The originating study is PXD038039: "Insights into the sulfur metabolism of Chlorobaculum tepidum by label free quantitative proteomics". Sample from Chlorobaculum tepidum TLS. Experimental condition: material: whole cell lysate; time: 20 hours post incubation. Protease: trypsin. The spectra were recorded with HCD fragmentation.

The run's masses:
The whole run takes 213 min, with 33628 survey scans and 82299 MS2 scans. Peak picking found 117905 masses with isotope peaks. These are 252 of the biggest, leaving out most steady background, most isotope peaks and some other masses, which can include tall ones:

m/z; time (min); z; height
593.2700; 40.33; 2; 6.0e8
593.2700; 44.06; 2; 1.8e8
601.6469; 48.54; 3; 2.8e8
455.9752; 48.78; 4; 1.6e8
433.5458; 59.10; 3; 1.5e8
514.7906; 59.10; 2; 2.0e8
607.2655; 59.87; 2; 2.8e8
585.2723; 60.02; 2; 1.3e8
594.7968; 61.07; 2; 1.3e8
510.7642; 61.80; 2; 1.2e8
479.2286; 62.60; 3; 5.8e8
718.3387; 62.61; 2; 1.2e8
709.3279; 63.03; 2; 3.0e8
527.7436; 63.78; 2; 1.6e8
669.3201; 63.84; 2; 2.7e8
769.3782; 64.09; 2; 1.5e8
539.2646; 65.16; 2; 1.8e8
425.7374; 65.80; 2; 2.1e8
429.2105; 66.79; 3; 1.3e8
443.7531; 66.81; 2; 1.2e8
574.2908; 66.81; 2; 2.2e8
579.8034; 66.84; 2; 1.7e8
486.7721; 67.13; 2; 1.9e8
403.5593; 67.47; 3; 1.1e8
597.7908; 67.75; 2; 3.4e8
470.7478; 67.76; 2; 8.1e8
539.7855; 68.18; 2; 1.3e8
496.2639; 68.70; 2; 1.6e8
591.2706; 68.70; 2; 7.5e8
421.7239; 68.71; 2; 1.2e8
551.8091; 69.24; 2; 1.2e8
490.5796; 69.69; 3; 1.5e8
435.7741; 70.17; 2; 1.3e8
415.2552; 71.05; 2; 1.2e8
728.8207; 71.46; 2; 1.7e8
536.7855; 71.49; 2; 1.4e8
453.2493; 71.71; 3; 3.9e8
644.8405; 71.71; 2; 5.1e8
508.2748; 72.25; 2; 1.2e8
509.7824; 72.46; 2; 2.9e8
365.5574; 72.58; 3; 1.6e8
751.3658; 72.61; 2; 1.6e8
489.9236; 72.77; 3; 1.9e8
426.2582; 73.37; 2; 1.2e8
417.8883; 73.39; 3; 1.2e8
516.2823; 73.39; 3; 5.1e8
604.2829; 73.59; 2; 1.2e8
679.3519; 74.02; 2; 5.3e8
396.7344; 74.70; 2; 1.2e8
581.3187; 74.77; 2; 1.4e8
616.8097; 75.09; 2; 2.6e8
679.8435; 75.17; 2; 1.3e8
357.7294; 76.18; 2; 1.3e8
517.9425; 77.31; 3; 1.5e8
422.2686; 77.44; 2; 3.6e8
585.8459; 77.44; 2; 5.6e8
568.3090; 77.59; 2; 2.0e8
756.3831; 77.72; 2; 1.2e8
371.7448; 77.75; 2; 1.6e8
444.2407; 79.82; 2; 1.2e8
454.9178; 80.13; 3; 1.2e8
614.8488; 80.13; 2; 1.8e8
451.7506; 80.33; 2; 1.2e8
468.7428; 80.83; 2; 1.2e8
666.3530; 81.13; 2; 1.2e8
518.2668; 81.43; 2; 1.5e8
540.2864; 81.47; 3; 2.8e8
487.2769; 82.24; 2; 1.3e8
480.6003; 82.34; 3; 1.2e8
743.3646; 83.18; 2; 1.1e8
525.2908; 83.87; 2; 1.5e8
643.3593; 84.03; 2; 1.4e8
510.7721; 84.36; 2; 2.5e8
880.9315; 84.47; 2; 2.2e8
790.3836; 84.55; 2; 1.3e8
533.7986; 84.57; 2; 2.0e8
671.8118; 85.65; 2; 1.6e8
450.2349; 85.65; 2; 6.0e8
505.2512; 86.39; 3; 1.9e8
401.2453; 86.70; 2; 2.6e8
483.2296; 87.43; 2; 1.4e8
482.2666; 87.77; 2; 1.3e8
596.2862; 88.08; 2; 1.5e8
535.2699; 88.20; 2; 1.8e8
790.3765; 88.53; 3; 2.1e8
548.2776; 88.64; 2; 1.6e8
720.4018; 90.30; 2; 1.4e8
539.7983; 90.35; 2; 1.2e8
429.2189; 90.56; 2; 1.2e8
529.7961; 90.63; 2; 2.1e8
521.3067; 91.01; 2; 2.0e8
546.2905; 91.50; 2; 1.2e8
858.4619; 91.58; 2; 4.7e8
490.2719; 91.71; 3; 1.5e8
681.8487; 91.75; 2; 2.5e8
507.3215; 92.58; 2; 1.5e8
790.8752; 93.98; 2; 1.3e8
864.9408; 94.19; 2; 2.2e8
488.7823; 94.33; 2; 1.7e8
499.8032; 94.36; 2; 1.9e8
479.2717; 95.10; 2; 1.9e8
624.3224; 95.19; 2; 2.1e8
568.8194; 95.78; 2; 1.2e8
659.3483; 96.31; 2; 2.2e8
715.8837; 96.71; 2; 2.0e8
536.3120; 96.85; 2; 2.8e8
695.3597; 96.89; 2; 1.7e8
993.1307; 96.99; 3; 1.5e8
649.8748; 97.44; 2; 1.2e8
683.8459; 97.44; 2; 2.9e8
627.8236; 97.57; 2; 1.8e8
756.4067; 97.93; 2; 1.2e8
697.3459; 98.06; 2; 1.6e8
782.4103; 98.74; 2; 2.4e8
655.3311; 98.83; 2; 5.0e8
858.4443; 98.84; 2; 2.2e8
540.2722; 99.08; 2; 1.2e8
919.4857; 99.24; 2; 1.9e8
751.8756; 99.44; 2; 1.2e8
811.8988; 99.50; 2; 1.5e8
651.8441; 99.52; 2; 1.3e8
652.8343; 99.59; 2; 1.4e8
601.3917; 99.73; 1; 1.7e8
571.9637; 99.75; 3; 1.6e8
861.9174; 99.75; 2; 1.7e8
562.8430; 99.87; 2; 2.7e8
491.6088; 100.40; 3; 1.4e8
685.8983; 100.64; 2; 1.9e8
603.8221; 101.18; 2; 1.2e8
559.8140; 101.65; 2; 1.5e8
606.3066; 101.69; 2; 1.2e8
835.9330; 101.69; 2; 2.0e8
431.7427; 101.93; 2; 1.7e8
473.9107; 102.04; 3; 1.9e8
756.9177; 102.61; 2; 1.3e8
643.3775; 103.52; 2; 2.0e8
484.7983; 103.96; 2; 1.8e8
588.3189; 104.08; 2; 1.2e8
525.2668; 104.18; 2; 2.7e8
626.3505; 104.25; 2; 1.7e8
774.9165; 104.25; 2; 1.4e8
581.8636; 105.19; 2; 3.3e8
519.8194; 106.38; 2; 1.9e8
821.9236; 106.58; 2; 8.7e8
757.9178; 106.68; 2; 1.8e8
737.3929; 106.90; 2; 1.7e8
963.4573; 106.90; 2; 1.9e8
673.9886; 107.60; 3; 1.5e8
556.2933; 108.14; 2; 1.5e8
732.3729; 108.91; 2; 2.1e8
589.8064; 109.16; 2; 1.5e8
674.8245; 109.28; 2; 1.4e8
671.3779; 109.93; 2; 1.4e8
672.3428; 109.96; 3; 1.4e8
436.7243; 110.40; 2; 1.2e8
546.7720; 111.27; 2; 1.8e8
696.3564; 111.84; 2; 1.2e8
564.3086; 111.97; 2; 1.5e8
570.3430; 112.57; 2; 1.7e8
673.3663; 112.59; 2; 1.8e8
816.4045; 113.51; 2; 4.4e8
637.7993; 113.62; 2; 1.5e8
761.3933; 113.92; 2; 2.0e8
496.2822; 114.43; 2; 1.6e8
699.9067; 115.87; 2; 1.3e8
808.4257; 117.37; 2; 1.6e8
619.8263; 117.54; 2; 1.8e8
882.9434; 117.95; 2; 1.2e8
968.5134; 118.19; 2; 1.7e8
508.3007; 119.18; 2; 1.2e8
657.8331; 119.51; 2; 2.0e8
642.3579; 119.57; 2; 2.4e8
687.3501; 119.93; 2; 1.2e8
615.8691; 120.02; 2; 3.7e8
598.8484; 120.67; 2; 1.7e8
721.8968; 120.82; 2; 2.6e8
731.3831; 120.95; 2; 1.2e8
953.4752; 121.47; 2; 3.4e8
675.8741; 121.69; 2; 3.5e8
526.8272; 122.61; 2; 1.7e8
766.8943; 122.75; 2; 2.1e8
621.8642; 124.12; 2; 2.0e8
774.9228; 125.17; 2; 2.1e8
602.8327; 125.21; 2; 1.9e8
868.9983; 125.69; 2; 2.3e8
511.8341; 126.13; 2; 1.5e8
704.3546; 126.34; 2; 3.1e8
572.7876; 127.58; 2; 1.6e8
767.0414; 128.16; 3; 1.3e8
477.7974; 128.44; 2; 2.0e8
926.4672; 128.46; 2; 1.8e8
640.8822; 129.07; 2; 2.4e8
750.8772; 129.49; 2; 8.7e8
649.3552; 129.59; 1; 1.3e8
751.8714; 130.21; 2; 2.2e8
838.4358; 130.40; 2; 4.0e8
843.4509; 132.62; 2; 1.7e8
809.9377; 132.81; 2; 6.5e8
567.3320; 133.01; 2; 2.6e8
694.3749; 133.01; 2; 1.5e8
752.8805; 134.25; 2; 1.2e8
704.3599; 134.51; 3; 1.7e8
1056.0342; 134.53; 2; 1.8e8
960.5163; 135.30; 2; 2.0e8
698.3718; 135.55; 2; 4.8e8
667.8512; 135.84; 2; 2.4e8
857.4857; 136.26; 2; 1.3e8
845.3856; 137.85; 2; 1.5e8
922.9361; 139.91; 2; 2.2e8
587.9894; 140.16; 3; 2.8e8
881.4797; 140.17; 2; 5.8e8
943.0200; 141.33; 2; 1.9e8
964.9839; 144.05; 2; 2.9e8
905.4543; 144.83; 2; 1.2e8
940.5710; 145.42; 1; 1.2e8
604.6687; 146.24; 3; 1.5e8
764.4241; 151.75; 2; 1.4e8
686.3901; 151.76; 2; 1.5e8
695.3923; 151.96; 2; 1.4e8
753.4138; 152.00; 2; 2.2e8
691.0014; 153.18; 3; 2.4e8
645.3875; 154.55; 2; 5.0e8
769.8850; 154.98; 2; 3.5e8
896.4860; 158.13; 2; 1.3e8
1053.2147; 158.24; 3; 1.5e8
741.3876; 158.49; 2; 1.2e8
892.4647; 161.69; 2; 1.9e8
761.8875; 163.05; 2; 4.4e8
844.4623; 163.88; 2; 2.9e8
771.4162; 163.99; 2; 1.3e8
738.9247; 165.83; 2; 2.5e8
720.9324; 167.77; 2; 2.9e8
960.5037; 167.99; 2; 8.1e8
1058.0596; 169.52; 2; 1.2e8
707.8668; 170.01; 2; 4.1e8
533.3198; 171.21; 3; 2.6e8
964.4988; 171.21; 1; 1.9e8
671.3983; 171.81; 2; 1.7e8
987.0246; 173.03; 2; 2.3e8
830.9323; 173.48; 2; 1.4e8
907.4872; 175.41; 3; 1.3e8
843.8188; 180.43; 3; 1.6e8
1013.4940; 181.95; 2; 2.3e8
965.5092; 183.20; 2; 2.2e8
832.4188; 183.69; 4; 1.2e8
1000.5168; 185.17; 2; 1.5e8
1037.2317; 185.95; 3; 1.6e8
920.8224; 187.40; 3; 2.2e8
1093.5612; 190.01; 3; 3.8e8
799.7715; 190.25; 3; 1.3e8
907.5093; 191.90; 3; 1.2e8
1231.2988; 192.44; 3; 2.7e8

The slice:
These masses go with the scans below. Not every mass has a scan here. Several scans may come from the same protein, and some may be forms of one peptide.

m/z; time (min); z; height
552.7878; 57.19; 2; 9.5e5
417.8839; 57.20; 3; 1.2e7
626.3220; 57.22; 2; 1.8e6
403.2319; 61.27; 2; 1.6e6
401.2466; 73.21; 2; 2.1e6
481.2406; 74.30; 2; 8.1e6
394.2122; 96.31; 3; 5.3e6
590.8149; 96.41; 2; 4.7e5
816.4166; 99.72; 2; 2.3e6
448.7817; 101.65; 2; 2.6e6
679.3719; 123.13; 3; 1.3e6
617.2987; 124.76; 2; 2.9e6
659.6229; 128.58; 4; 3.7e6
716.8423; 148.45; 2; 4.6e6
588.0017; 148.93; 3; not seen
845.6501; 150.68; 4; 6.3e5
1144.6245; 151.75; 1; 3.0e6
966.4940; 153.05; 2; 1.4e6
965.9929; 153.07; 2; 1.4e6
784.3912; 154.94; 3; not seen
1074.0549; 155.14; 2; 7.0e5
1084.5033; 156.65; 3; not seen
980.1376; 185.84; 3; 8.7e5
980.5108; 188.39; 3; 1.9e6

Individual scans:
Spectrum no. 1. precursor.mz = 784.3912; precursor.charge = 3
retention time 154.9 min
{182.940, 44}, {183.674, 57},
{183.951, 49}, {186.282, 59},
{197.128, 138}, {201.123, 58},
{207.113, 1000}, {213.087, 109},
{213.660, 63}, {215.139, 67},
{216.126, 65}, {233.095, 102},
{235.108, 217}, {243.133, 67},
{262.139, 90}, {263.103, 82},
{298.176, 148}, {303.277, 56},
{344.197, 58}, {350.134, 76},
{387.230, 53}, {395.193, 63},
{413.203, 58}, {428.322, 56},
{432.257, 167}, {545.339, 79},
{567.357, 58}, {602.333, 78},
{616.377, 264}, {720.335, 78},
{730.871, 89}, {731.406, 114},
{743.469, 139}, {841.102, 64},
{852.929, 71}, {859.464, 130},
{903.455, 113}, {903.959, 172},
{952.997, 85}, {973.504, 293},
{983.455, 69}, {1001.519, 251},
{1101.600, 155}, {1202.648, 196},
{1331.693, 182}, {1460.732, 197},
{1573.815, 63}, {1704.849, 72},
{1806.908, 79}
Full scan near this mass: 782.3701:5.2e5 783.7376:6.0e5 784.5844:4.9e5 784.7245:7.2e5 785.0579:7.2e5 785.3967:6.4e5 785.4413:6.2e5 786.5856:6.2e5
Matched peaks:
m/z 197.13: internal PV
m/z 201.12: internal VT
m/z 207.11: a2
m/z 213.09: internal DP
m/z 215.14: internal LE-CO
m/z 233.10: internal TM
m/z 235.11: b2
m/z 243.13: internal LE
m/z 263.10: internal FD
m/z 298.18: internal PVT
m/z 350.13: b3
m/z 413.20: internal DPVT
m/z 432.26: y4
m/z 545.34: y5
m/z 616.38: y6
m/z 730.87: y13++
m/z 731.41: y7
m/z 852.93: y15++
m/z 859.46: y8
m/z 903.46: y16++
m/z 903.96: y16++ isotope
m/z 953.00: y17++
m/z 973.50: y9
m/z 1001.52: y18++
m/z 1101.60: y10
m/z 1202.65: y11
m/z 1331.69: y12
m/z 1460.73: y13
m/z 1573.82: y14
m/z 1704.85: y15
Leading candidate: SFDPVTMLEETKNQDALGSLR
Posterior probability: 99%
Source protein: Esterase (CT1208, Q8KD47)

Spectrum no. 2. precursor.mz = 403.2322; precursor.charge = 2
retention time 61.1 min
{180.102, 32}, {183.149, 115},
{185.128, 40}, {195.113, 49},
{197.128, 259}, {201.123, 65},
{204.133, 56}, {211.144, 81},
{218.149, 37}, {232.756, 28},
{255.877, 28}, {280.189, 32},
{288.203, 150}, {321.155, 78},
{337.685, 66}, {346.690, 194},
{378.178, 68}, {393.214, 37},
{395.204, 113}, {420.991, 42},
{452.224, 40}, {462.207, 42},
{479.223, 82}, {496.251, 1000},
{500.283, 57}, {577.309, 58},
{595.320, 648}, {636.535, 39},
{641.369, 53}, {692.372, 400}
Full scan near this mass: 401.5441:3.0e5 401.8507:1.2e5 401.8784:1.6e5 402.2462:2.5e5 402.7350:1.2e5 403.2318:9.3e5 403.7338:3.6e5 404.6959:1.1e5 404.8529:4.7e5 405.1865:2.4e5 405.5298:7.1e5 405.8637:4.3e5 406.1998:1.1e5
Matched peaks:
m/z 183.15: a2
m/z 197.13: internal PV
m/z 201.12: internal VT
m/z 211.14: b2
m/z 321.16: y2-NH3
m/z 337.69: y6-H2O++
m/z 346.69: y6++
m/z 378.18: y3-NH3
m/z 395.20: y3
m/z 479.22: y4-NH3
m/z 496.25: y4
m/z 577.31: y5-H2O
m/z 595.32: y5
m/z 692.37: y6
Leading candidate: LPVTGYR
Posterior probability: 99%
Source protein: Protein BatD (CT0078, Q8KG90)

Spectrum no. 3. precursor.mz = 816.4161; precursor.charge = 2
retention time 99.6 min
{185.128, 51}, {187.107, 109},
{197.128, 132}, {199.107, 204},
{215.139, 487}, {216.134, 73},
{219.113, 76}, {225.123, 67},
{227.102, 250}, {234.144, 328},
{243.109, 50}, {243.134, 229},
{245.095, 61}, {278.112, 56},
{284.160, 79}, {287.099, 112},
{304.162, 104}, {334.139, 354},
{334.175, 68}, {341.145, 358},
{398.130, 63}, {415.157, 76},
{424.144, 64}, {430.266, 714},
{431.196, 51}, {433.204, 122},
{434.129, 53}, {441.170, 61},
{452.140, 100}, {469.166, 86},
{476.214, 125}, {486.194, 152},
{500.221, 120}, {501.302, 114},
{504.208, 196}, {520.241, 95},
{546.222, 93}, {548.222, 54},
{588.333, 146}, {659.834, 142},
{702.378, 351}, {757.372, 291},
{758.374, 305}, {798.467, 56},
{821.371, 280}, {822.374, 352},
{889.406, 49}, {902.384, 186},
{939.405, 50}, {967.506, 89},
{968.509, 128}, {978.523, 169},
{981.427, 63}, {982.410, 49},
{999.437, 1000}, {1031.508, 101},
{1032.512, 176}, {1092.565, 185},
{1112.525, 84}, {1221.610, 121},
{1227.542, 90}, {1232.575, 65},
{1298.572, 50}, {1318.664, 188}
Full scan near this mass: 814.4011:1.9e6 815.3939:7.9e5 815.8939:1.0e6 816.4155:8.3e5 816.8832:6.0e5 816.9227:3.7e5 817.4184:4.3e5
Matched peaks:
m/z 215.14: a2
m/z 216.13: y2-H2O
m/z 225.12: b2-H2O
m/z 234.14: y2
m/z 243.13: b2
m/z 284.16: internal PVS
m/z 341.15: internal PEN
m/z 430.27: y4
m/z 501.30: y5
m/z 504.21: internal PENY
m/z 588.33: y6
m/z 659.83: y12++
m/z 702.38: y7
m/z 978.52: y9
m/z 1092.57: y10
m/z 1221.61: y11
m/z 1318.66: y12
Leading candidate: ELAPENYINSAPVSK
Posterior probability: 99%
Source protein: Protein BatD (CT0078, Q8KG90)
Another precursor seems to contribute: SVFADIPPEQDEER [z=2] - b2 187.11, y2 304.16, b3 334.18, y3 433.20, b5 520.24, y7 902.38, y8 999.44, y9 1112.53, y10 1227.54

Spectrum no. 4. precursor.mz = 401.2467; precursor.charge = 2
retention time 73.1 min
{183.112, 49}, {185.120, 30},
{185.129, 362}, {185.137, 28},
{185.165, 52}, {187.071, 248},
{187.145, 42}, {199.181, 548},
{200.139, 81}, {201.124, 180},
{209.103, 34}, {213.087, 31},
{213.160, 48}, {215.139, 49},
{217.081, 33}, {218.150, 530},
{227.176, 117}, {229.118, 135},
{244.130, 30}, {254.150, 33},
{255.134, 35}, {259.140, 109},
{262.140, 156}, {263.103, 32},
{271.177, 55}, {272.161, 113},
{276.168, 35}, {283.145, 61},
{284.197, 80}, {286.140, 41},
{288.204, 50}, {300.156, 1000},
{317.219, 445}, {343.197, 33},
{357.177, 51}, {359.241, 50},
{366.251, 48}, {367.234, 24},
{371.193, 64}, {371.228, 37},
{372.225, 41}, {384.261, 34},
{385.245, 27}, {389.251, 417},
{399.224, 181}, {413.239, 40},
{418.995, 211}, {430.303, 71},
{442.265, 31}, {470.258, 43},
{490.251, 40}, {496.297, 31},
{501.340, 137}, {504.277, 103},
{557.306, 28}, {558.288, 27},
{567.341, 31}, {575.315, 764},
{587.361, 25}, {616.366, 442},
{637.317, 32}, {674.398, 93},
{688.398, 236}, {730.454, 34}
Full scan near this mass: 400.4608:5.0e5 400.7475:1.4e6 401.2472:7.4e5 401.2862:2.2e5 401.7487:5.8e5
Matched peaks:
m/z 199.18: a2
m/z 227.18: b2
m/z 244.13: y4-NH3++
m/z 259.14: y2-NH3
m/z 276.17: y2
m/z 372.23: y3-NH3
m/z 385.25: a4
m/z 389.25: y3
m/z 413.24: b4
m/z 504.28: y4
m/z 557.31: y5-H2O
m/z 558.29: y5-NH3
m/z 575.32: y5
m/z 688.40: y6
Leading candidate: IIADLTR
Posterior probability: 90%
Source protein: Protein BatD (CT0078, Q8KG90)
Another precursor seems to contribute: ALDAIVAK [z=2] - b2 185.13, y2 218.15, b3 300.16, y3 317.22, b4 371.19, y4 430.30, y5 501.34, y6 616.37

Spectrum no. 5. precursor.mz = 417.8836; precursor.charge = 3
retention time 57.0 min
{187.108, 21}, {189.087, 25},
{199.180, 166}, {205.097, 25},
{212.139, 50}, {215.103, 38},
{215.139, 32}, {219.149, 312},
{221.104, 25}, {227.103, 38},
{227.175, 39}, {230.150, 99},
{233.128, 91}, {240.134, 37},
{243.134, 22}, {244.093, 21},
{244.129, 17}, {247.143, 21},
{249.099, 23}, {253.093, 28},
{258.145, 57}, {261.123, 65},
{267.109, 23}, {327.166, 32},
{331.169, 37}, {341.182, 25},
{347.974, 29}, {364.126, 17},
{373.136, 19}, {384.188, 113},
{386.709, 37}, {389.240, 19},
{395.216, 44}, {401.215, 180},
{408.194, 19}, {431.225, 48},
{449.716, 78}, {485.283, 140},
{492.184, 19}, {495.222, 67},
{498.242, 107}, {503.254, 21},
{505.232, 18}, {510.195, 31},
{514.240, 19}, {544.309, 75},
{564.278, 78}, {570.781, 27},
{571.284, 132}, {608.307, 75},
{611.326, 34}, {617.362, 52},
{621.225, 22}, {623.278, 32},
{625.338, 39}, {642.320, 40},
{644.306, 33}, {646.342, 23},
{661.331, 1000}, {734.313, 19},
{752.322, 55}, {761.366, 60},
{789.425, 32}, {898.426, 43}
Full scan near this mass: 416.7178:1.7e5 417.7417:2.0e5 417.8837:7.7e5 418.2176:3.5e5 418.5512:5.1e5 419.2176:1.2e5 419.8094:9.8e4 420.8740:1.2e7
Matched peaks:
m/z 187.11: internal VD-CO
m/z 212.14: internal TK-H2O
m/z 215.10: internal VD
m/z 219.15: a2
m/z 227.10: internal PE
m/z 230.15: internal TK
m/z 233.13: internal PY-CO
m/z 247.14: b2
m/z 261.12: internal PY
m/z 331.17: y5++
m/z 384.19: y3-NH3
m/z 395.22: y6++
m/z 401.22: y3
m/z 503.25: y8++
m/z 564.28: y4
m/z 644.31: y5-NH3
m/z 661.33: y5
m/z 789.43: y6
Leading candidate: FVDTKPYPER
Posterior probability: 99%
Source protein: Acetyl-coenzyme A carboxylase carboxyl transferase subunit beta (accD, Q8KC71)
Another precursor seems to contribute: LLEHDQELEK [z=3] - b2 227.18, y3 389.24, b5 608.31, y5 646.34, y6 761.37, y7 898.43

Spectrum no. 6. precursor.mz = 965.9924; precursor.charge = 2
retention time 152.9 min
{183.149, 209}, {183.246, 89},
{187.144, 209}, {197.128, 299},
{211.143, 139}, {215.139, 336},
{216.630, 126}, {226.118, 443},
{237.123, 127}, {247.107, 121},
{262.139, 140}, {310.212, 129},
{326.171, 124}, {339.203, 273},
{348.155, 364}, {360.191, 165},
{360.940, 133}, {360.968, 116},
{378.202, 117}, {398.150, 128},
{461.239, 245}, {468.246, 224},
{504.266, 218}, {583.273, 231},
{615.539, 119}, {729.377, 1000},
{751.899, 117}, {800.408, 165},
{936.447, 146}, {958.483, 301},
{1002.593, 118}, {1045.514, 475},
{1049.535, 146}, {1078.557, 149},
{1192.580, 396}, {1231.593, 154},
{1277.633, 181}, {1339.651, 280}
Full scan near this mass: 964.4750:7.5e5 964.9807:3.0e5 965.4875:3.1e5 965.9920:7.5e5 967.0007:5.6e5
Matched peaks:
m/z 187.14: a2
m/z 197.13: b2-H2O
m/z 215.14: b2
m/z 226.12: internal PQ
m/z 262.14: y2
m/z 339.20: internal PQI
m/z 360.19: b3-H2O
m/z 378.20: b3
m/z 461.24: b4-H2O
m/z 468.25: internal PQIE
m/z 504.27: y4
m/z 583.27: internal PQIED
m/z 729.38: y6
m/z 800.41: y7
m/z 958.48: y9
m/z 1045.51: y10
m/z 1192.58: y11
m/z 1339.65: y12
Leading candidate: LTYTLFFSGTAPQIEDK
Posterior probability: 99%
Source protein: Protein BatD (CT0078, Q8KG90)

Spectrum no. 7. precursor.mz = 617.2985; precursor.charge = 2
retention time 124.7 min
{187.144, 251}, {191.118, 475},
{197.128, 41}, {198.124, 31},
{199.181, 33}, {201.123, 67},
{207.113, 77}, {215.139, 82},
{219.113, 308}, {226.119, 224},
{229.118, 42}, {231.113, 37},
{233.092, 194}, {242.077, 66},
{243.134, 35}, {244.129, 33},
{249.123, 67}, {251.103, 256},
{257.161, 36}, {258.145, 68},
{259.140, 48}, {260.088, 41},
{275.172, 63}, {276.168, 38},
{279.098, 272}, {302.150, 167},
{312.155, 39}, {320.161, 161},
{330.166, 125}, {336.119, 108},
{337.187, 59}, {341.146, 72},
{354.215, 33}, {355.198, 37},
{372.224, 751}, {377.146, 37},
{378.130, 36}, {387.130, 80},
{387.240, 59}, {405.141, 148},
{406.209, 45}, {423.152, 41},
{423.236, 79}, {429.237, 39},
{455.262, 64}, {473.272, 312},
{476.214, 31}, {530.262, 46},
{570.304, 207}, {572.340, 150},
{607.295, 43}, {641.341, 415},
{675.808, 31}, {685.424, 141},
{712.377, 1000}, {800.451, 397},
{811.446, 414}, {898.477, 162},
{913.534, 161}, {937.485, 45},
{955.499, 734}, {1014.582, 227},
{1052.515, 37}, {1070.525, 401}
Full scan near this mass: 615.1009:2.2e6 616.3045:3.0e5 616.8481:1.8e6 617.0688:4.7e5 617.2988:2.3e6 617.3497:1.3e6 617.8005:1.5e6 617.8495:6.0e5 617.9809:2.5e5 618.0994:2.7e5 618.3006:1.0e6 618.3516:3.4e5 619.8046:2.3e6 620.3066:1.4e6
Matched peaks:
m/z 226.12: internal GSV-H2O
m/z 231.11: internal FT-H2O
m/z 242.08: internal DGS-H2O
m/z 244.13: internal GSV
m/z 249.12: internal FT
m/z 251.10: a2
m/z 258.15: internal SVA
m/z 259.14: y2-NH3
m/z 260.09: internal DGS
m/z 276.17: y2
m/z 279.10: b2
m/z 336.12: b3
m/z 405.14: b4-H2O
m/z 406.21: y3-NH3
m/z 423.15: b4
m/z 423.24: y3
m/z 570.30: y4
m/z 641.34: y5
m/z 712.38: y6
m/z 811.45: y7
m/z 898.48: y8
m/z 937.49: y9-H2O
m/z 955.50: y9
m/z 1052.52: y10-H2O
m/z 1070.53: y10
Leading candidate: YDGSVAAFFTR
Posterior probability: 99%
Source protein: Esterase (CT1208, Q8KD47)
Another precursor seems to contribute: AFTLDIVTPQK [z=2] - b2 219.11, y2 275.17, b3 320.16, y3 372.22, y4 473.27, y5 572.34, y6 685.42, y7 800.45, y8 913.53, y9 1014.58

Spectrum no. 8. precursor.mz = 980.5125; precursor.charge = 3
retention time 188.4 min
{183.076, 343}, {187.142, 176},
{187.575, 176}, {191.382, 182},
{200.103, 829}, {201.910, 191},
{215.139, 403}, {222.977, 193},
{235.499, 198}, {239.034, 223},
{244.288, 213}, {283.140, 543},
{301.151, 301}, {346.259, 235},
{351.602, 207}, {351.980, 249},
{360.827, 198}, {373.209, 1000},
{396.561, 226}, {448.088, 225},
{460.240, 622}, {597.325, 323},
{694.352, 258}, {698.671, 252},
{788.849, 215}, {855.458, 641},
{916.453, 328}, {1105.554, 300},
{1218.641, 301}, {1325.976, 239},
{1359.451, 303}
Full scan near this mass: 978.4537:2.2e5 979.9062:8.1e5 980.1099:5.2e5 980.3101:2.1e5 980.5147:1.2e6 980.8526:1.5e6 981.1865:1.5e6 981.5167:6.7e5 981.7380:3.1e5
Matched peaks:
m/z 183.08: b2-NH3
m/z 187.14: internal TI-CO
m/z 200.10: b2
m/z 215.14: internal TI
m/z 283.14: b3-H2O
m/z 301.15: b3
m/z 373.21: y3
m/z 460.24: y4
m/z 855.46: y8
m/z 1105.55: y10
m/z 1218.64: y11
Leading candidate: AQTISALTELLSGIDHALYSPGQISPEK
Posterior probability: 90%
Source protein: Protein BatD (CT0078, Q8KG90)

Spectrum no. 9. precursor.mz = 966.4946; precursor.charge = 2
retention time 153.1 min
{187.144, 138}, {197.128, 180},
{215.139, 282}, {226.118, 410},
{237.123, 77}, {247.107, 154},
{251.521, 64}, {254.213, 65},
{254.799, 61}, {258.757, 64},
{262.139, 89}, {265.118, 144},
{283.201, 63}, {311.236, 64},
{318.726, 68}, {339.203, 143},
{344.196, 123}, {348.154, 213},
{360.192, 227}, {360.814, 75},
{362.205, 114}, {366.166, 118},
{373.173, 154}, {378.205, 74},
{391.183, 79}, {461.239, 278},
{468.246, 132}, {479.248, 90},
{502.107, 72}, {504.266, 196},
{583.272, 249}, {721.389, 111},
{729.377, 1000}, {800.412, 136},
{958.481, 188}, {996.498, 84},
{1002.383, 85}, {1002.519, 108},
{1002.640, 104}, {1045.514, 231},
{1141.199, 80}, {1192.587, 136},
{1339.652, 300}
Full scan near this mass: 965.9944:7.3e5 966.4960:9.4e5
Matched peaks:
m/z 187.14: a2
m/z 197.13: b2-H2O
m/z 215.14: b2
m/z 226.12: internal PQ
m/z 237.12: internal TY-CO
m/z 247.11: internal TY-H2O
m/z 262.14: y2
m/z 265.12: internal TY
m/z 339.20: internal PQI
m/z 344.20: internal TLF-H2O
m/z 348.15: internal TYT-H2O
m/z 360.19: b3-H2O
m/z 362.21: internal TLF
m/z 366.17: internal TYT
m/z 373.17: y3-H2O
m/z 378.21: b3
m/z 391.18: y3
m/z 461.24: b4-H2O
m/z 468.25: internal PQIE
m/z 479.25: b4
m/z 504.27: y4
m/z 583.27: internal PQIED
m/z 721.39: b6-H2O
m/z 729.38: y6
m/z 800.41: y7
m/z 958.48: y9
m/z 1045.51: y10
m/z 1192.59: y11
m/z 1339.65: y12
Leading candidate: LTYTLFFSGTAPQIEDK at M+1
Posterior probability: 99%
Source protein: Protein BatD (CT0078, Q8KG90)

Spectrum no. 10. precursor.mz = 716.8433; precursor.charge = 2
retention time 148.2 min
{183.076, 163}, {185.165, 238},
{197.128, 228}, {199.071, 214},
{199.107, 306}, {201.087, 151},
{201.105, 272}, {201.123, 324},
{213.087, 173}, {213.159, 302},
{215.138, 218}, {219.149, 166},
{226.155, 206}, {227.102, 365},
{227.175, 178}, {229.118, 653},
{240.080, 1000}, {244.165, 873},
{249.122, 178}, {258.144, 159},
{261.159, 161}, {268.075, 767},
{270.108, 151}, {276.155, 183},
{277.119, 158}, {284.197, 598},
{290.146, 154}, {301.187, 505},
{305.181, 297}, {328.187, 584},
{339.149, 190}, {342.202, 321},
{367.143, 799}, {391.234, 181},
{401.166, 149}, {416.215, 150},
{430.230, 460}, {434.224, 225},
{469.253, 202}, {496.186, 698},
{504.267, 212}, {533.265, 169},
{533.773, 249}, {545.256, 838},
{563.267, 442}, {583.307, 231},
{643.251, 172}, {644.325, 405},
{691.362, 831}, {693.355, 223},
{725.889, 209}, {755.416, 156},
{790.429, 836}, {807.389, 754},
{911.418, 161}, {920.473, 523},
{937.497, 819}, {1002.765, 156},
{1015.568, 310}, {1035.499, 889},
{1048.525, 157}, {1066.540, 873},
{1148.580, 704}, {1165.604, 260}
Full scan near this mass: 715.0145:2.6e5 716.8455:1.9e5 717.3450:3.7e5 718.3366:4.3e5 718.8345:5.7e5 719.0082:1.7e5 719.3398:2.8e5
Matched peaks: none
Leading candidate: unassigned
Some peaks fit a peptide that may have been co-isolated: GLILDIYVDEGPK [z=2] - y2 244.17, b3 284.20, y3 301.19, y4 430.23, y5 545.26, y6 644.33, y7 807.39, y8 920.47, y9 1035.50, y10 1148.58

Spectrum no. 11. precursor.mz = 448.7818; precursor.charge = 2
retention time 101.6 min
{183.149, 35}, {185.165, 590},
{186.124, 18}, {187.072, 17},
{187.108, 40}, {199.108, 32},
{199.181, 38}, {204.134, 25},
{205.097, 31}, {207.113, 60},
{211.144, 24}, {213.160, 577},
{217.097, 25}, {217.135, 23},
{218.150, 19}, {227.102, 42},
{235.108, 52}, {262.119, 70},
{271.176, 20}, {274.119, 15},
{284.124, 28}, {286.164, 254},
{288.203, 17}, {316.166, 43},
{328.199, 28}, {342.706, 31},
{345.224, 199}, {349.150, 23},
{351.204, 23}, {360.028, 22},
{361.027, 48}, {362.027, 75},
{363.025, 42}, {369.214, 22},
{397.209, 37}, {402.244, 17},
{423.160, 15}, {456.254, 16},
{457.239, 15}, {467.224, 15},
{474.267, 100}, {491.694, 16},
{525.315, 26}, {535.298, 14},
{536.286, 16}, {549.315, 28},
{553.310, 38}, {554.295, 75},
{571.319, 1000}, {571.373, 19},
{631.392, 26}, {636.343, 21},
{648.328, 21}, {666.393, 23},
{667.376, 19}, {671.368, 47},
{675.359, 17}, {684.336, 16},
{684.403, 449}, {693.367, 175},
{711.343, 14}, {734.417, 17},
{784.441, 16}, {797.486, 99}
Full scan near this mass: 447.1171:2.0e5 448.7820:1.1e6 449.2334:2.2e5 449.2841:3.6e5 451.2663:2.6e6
Matched peaks:
m/z 183.15: internal LP-CO
m/z 185.17: a2
m/z 187.07: internal EG
m/z 199.11: internal PE-CO
m/z 211.14: internal LP
m/z 213.16: b2
m/z 227.10: internal PE
m/z 271.18: y2-NH3
m/z 284.12: internal PEG
m/z 286.16: y5++
m/z 288.20: y2
m/z 328.20: y3-NH3
m/z 342.71: y6++
m/z 345.22: y3
m/z 397.21: internal LPEG
m/z 456.25: y4-H2O
m/z 457.24: y4-NH3
m/z 474.27: y4
m/z 553.31: y5-H2O
m/z 554.30: y5-NH3
m/z 571.32: y5
m/z 666.39: y6-H2O
m/z 667.38: y6-NH3
m/z 684.40: y6
m/z 797.49: y7
Leading candidate: VLLPEGIR
Posterior probability: 99%
Source protein: Protein BatD (CT0078, Q8KG90)
Another precursor seems to contribute: GFGSFNIR [z=2] - b2 205.10, b3 262.12, b4 349.15, y3 402.24, y4 549.32, y5 636.34, y6 693.37

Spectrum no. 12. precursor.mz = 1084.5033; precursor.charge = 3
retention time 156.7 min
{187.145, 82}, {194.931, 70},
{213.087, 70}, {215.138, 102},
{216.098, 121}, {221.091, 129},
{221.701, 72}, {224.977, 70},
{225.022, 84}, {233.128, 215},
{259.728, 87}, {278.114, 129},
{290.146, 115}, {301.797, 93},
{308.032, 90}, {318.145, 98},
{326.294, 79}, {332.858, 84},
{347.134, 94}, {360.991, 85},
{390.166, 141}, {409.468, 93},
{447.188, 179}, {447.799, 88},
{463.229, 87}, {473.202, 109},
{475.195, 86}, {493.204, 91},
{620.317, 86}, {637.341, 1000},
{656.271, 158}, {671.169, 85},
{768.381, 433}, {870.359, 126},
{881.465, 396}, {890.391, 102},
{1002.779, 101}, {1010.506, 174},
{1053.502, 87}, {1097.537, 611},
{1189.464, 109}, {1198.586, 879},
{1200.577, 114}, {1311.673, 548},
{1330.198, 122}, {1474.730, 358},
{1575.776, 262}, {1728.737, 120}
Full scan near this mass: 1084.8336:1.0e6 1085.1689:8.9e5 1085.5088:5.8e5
Matched peaks:
m/z 187.15: internal LT-CO
m/z 215.14: internal LT
m/z 216.10: internal SQ
m/z 221.09: b2
m/z 278.11: b3
m/z 290.15: y2
m/z 318.15: internal GPY
m/z 347.13: b4-H2O
m/z 390.17: internal PYE
m/z 447.19: internal GPYE
m/z 463.23: internal PHID
m/z 475.20: b5-H2O
m/z 493.20: b5
m/z 620.32: y5-NH3
m/z 637.34: y5
m/z 656.27: b6
m/z 768.38: y6
m/z 870.36: b8
m/z 881.47: y7
m/z 1010.51: y8
m/z 1053.50: y18-NH3++
m/z 1097.54: y9
m/z 1198.59: y10
m/z 1311.67: y11
m/z 1474.73: y12
m/z 1575.78: y13
Leading candidate: YGGSQYVDSTATGPYETYLTSELMPHIDR
Posterior probability: 99%
Source protein: Esterase (CT1208, Q8KD47)

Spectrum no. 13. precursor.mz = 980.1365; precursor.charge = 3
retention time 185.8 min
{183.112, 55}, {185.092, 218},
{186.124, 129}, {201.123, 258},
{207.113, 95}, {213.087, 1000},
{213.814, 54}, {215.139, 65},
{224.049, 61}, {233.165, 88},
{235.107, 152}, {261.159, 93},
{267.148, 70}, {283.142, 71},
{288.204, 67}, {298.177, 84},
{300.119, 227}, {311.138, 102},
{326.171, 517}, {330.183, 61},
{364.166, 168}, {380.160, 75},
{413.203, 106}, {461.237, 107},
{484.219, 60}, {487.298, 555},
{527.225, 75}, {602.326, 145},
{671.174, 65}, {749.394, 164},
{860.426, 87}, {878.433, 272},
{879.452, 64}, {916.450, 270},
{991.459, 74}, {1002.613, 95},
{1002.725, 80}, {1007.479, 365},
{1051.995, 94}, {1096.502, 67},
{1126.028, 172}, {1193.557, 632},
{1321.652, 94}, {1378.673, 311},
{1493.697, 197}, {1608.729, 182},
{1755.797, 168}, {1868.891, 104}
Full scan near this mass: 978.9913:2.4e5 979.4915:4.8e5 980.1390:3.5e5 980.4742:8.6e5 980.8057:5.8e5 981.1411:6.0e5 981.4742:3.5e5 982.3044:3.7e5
Matched peaks:
m/z 183.11: b2-H2O
m/z 185.09: internal SP
m/z 186.12: internal GK
m/z 201.12: b2
m/z 207.11: internal FS-CO
m/z 213.09: internal PD
m/z 233.17: internal FL-CO
m/z 235.11: internal FS
m/z 261.16: internal FL
m/z 283.14: internal YF-CO
m/z 288.20: y2
m/z 298.18: b3
m/z 300.12: internal SPD
m/z 311.14: internal YF
m/z 326.17: internal PDL
m/z 413.20: b4
m/z 487.30: y4
m/z 602.33: y5
m/z 749.39: y6
m/z 860.43: y7-H2O
m/z 878.43: y7
m/z 1007.48: y8
m/z 1052.00: y17++
m/z 1193.56: y9
m/z 1321.65: y10
m/z 1378.67: y11
m/z 1493.70: y12
m/z 1608.73: y13
m/z 1755.80: y14
m/z 1868.89: y15
Leading candidate: ISPDLYFSFLFDDGKWEEFDAQLR
Posterior probability: 99%
Source protein: Acetyl-coenzyme A carboxylase carboxyl transferase subunit beta (accD, Q8KC71)

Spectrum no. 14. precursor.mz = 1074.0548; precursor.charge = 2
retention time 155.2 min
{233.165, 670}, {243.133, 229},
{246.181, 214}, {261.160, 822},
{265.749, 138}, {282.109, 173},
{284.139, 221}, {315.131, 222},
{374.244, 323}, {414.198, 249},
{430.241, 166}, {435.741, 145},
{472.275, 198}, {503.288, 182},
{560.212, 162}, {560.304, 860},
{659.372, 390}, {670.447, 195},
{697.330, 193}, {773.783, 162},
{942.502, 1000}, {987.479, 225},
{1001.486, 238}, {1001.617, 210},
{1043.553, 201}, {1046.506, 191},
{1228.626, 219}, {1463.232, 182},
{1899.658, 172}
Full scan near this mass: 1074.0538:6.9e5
Matched peaks:
m/z 233.17: a2
m/z 243.13: internal IE
m/z 246.18: y2
m/z 261.16: b2
m/z 284.14: internal PW
m/z 315.13: internal GQE
m/z 374.24: b3
m/z 414.20: internal LDNA
m/z 503.29: b4
m/z 560.30: y5
m/z 659.37: y6
m/z 697.33: internal PWVGQE
m/z 942.50: y8
m/z 1043.55: y9
m/z 1228.63: y11
Leading candidate: LFIESTLDNATPWVGQEVK
Posterior probability: 99%
Source protein: Protein BatD (CT0078, Q8KG90)

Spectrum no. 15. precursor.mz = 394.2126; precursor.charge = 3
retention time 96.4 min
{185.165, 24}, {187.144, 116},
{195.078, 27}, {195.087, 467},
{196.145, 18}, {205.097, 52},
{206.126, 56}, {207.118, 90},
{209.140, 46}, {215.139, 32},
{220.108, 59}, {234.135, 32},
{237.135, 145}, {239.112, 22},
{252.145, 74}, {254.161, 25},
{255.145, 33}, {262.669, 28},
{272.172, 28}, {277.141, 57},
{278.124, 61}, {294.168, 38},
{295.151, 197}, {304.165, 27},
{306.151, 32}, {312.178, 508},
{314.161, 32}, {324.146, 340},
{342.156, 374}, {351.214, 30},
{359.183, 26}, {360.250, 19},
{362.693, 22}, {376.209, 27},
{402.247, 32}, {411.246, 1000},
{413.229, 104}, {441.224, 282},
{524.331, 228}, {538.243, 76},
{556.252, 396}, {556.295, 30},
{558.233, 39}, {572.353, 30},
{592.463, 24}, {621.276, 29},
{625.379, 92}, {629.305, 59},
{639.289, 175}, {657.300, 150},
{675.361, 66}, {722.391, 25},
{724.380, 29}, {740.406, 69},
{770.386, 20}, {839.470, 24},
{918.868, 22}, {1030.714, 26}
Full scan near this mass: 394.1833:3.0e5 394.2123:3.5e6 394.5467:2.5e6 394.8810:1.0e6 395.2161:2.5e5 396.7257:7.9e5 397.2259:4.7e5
Matched peaks:
m/z 187.14: internal TI-CO
m/z 195.09: b2
m/z 205.10: internal GF
m/z 206.13: y3++
m/z 209.14: internal VH-CO
m/z 215.14: internal TI
m/z 237.14: internal VH
m/z 262.67: y4++
m/z 294.17: y2-H2O
m/z 295.15: y2-NH3
m/z 304.17: internal GFV
m/z 312.18: y2
m/z 314.16: a3
m/z 324.15: b3-H2O
m/z 342.16: b3
m/z 411.25: y3
m/z 413.23: a4
m/z 441.22: b4
m/z 524.33: y4
m/z 538.24: b5-H2O
m/z 556.25: b5
m/z 625.38: y5
m/z 629.31: a6
m/z 639.29: b6-H2O
m/z 657.30: b6
m/z 722.39: y6-H2O
m/z 740.41: y6
m/z 770.39: b7
m/z 839.47: y7
Leading candidate: HGFVDTIVHR
Posterior probability: 99%
Source protein: Acetyl-coenzyme A carboxylase carboxyl transferase subunit beta (accD, Q8KC71)

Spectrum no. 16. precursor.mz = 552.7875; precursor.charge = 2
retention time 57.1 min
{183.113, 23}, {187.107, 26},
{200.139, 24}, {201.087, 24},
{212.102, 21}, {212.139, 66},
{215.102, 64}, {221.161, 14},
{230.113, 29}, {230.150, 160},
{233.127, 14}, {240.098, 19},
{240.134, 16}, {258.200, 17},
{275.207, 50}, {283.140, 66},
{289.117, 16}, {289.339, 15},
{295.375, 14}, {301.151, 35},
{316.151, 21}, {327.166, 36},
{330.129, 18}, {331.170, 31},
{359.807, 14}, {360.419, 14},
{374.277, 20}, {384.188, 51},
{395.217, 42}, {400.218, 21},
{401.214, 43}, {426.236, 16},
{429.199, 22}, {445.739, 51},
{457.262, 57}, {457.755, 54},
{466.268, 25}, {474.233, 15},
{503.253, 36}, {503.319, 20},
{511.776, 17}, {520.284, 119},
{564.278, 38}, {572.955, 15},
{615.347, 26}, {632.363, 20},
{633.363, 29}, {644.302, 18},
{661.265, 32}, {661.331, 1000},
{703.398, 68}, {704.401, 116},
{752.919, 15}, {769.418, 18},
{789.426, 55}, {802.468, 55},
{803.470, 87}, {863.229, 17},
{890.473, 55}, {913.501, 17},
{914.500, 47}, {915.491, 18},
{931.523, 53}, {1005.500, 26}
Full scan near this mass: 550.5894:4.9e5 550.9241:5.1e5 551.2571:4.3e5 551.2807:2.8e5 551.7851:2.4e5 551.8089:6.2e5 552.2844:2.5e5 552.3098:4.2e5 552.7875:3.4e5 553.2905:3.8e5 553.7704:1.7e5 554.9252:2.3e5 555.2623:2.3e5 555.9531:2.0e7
Relative to scan 5, the neutral mass is about 147.07 Da lighter. The two peak together, so the shorter may have broken off the longer in the ion source. Recurring here: that scan's y3, y4, y5, y5++, y6, y6++ and y8++.
Matched peaks:
m/z 187.11: a2
m/z 212.14: internal TK-H2O
m/z 215.10: b2
m/z 230.15: internal TK
m/z 316.15: b3
m/z 331.17: y5++
m/z 384.19: y3-NH3
m/z 395.22: y6++
m/z 401.21: y3
m/z 426.24: b4-H2O
m/z 445.74: y7++
m/z 503.25: y8++
m/z 564.28: y4
m/z 644.30: y5-NH3
m/z 661.33: y5
m/z 789.43: y6
m/z 890.47: y7
m/z 1005.50: y8
Leading candidate: VDTKPYPER
Posterior probability: 99%
Source protein: Acetyl-coenzyme A carboxylase carboxyl transferase subunit beta (accD, Q8KC71)

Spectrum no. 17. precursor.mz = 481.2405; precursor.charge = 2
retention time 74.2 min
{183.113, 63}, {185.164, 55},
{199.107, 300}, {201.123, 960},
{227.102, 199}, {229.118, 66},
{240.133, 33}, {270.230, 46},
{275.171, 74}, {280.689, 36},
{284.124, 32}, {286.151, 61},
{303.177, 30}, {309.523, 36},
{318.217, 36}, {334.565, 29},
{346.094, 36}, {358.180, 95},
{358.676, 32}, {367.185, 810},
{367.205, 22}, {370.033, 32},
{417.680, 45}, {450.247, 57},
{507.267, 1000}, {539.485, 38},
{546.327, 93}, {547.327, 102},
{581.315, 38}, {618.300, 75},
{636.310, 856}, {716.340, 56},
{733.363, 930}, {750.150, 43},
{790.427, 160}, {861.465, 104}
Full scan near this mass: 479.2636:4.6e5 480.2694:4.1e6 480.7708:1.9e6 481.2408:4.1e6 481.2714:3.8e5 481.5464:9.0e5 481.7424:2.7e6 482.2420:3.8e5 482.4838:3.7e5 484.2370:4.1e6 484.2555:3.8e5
Matched peaks:
m/z 199.11: internal PE-CO
m/z 201.12: a2
m/z 227.10: internal PE
m/z 229.12: b2
m/z 284.12: internal PEG
m/z 286.15: y2-NH3
m/z 303.18: y2
m/z 358.18: y6-H2O++
m/z 358.68: y6-NH3++
m/z 367.19: y6++
m/z 450.25: y3
m/z 507.27: y4
m/z 618.30: y5-H2O
m/z 636.31: y5
m/z 716.34: y6-NH3
m/z 733.36: y6
Leading candidate: DLPEGFQR
Posterior probability: 99%
Source protein: Acetyl-coenzyme A carboxylase carboxyl transferase subunit beta (accD, Q8KC71)

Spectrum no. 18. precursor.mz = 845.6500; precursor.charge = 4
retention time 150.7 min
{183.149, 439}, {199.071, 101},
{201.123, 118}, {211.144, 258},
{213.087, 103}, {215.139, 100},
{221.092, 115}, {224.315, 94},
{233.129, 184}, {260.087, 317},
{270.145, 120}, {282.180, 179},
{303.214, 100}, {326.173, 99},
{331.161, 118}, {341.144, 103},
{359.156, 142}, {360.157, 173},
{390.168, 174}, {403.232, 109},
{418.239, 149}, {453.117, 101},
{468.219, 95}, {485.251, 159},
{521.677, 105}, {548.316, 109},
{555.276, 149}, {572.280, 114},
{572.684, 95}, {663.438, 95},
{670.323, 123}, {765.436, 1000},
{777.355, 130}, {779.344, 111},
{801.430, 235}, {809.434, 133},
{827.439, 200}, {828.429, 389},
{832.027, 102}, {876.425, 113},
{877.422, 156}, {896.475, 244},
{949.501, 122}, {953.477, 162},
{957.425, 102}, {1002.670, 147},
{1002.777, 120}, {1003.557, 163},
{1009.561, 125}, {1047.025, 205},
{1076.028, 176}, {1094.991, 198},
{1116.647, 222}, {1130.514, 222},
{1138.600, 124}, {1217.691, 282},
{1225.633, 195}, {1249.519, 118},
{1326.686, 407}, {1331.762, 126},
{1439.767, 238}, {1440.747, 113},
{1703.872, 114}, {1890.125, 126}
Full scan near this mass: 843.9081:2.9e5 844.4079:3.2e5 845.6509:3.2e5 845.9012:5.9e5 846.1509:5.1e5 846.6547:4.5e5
Relative to scan 12, the neutral mass is about 128.08 Da heavier. The peaks in common include scan 12's b2. Shifted by that mass: scan 12's y2 to 418.24 (y3 here), y5 to 765.44 (y6 here), y6 to 896.48 (y7 here), y7 to 1009.56 (y8 here), y8 to 1138.60 (y9 here).
Matched peaks:
m/z 221.09: b2
m/z 303.21: y2
m/z 331.16: internal TATG
m/z 390.17: internal PYE
m/z 418.24: y3
m/z 765.44: y6
m/z 896.48: y7
m/z 1009.56: y8
m/z 1047.03: y17++
m/z 1138.60: y9
m/z 1225.63: y10
m/z 1326.69: y11
m/z 1439.77: y12
m/z 1703.87: y14
Leading candidate: YGGSQYVDSTATGPYETYLTSELMPHIDRK
Posterior probability: 90%
Source protein: Esterase (CT1208, Q8KD47)

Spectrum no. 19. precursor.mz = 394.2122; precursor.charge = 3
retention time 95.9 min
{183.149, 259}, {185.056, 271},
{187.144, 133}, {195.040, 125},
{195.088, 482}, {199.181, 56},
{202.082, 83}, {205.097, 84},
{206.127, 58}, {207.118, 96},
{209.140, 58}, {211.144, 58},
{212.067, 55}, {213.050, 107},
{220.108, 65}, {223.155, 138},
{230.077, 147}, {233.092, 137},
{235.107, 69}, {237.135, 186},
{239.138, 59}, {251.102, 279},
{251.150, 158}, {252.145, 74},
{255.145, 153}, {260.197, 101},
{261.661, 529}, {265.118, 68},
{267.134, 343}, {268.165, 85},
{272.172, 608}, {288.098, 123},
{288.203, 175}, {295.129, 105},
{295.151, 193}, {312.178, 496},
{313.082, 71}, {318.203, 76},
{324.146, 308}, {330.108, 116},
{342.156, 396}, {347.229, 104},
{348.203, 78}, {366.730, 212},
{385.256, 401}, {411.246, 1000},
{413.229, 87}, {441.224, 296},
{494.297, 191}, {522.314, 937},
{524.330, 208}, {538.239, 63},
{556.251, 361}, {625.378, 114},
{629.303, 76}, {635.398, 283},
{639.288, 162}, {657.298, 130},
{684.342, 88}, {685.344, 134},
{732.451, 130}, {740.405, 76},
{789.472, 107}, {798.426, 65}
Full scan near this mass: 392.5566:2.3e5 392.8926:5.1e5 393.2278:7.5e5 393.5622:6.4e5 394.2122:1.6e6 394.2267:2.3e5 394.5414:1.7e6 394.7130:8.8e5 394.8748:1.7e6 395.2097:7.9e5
Same precursor as scan 15. Recurring here: that scan's b5, b6, y2, y3, y3++, y4, y5 and y6.
Matched peaks:
m/z 195.09: b2
m/z 206.13: y3++
m/z 295.15: y2-NH3
m/z 312.18: y2
m/z 324.15: b3-H2O
m/z 342.16: b3
m/z 411.25: y3
m/z 413.23: a4
m/z 441.22: b4
m/z 524.33: y4
m/z 538.24: b5-H2O
m/z 556.25: b5
m/z 625.38: y5
m/z 629.30: a6
m/z 639.29: b6-H2O
m/z 657.30: b6
m/z 740.41: y6
Leading candidate: HGFVDTIVHR
Posterior probability: 99%
Source protein: Acetyl-coenzyme A carboxylase carboxyl transferase subunit beta (accD, Q8KC71)
Another precursor seems to contribute: DNYGPIHIPR [z=3] - b2 230.08, y2 272.17, y3 385.26, y4 522.31, y5 635.40, y6 732.45, y7 789.47

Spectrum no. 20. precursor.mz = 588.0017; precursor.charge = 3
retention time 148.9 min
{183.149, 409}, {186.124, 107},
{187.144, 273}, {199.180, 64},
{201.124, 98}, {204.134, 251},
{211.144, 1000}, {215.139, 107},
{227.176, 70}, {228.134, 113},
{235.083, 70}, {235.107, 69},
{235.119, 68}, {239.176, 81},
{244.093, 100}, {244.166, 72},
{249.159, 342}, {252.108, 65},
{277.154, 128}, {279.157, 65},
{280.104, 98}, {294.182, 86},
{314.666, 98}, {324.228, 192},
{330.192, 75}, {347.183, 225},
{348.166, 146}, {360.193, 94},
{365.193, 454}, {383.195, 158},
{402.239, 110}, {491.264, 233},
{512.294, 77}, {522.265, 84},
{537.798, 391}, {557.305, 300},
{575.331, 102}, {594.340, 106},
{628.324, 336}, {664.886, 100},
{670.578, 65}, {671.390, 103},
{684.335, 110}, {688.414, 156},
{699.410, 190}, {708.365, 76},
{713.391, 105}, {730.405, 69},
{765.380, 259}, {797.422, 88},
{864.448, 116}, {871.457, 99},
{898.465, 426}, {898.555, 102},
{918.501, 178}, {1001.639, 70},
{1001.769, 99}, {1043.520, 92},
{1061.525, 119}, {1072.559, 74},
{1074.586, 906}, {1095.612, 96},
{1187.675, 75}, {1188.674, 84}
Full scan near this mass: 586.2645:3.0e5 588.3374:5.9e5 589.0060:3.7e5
Matched peaks: none
Leading candidate: none found

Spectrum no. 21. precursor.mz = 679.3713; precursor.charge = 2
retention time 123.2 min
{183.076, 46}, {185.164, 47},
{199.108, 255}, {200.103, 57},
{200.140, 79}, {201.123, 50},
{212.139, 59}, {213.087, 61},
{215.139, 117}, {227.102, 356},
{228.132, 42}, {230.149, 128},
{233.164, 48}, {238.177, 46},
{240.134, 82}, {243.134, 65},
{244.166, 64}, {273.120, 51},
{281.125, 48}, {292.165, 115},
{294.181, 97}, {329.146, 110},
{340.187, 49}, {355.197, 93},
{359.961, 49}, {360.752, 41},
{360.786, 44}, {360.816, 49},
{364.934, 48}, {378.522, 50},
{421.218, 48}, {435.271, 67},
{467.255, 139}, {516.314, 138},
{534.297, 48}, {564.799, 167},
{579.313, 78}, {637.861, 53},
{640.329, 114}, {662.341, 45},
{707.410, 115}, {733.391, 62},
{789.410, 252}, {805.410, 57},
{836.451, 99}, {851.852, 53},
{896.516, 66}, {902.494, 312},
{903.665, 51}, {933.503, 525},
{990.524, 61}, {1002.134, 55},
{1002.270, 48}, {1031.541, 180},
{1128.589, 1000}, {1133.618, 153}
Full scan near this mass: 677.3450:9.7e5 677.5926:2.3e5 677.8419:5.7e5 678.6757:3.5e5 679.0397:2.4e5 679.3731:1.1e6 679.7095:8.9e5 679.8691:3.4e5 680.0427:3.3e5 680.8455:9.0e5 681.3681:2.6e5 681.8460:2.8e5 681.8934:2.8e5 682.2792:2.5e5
Matched peaks: none
Leading candidate: no peptide assigned
Some peaks fit a peptide that may have been co-isolated: YKAQELGISLPEKGEVFK [z=3] - b2 292.17, y2 294.18, y5 579.31, y6 707.41, b6 733.39, y7 836.45, y8 933.50, b9 990.52, y10 1133.62

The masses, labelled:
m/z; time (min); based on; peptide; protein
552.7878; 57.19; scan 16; VDTKPYPER; accD
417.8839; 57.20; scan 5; FVDTKPYPER; accD
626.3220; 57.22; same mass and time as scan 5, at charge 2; FVDTKPYPER; accD
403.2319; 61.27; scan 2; LPVTGYR; Protein BatD (Q8KG90)
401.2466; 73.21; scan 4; IIADLTR; Protein BatD (Q8KG90)
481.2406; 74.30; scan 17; DLPEGFQR; accD
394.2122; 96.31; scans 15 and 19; HGFVDTIVHR; accD
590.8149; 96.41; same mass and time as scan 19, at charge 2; HGFVDTIVHR; accD
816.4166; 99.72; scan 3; ELAPENYINSAPVSK; Protein BatD (Q8KG90)
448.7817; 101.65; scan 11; VLLPEGIR; Protein BatD (Q8KG90)
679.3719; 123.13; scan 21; not assigned; -
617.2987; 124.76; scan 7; YDGSVAAFFTR; Esterase (Q8KD47)
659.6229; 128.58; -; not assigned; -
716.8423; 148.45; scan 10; not assigned; -
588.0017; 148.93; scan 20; not assigned; -
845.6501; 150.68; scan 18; YGGSQYVDSTATGPYETYLTSELMPHIDRK; Esterase (Q8KD47)
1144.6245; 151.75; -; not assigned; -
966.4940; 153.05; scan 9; LTYTLFFSGTAPQIEDK at M+1; Protein BatD (Q8KG90)
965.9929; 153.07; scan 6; LTYTLFFSGTAPQIEDK; Protein BatD (Q8KG90)
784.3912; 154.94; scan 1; SFDPVTMLEETKNQDALGSLR; Esterase (Q8KD47)
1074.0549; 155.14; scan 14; LFIESTLDNATPWVGQEVK; Protein BatD (Q8KG90)
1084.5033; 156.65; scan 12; YGGSQYVDSTATGPYETYLTSELMPHIDR; Esterase (Q8KD47)
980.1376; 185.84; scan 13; ISPDLYFSFLFDDGKWEEFDAQLR; accD
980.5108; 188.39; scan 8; AQTISALTELLSGIDHALYSPGQISPEK; Protein BatD (Q8KG90)

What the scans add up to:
- Scans 1, 7, 12 and 18: 4 peptides of Esterase (CT1208, Q8KD47). These scans cover residues 100-129, 192-202 and 259-279 of its 340 residues.
- Scans 2, 3, 4, 6, 8, 9, 11 and 14: 7 peptides of Protein BatD (CT0078, Q8KG90). These scans cover residues 31-66, 78-92, 115-121, 208-215, 408-435 and 446-452 of its 453 residues.
- Scans 5, 13, 15, 16, 17 and 19: 5 peptides of Acetyl-coenzyme A carboxylase carboxyl transferase subunit beta (accD, Q8KC71). These scans cover residues 55-78, 85-94, 240-247 and 254-263 of its 278 residues.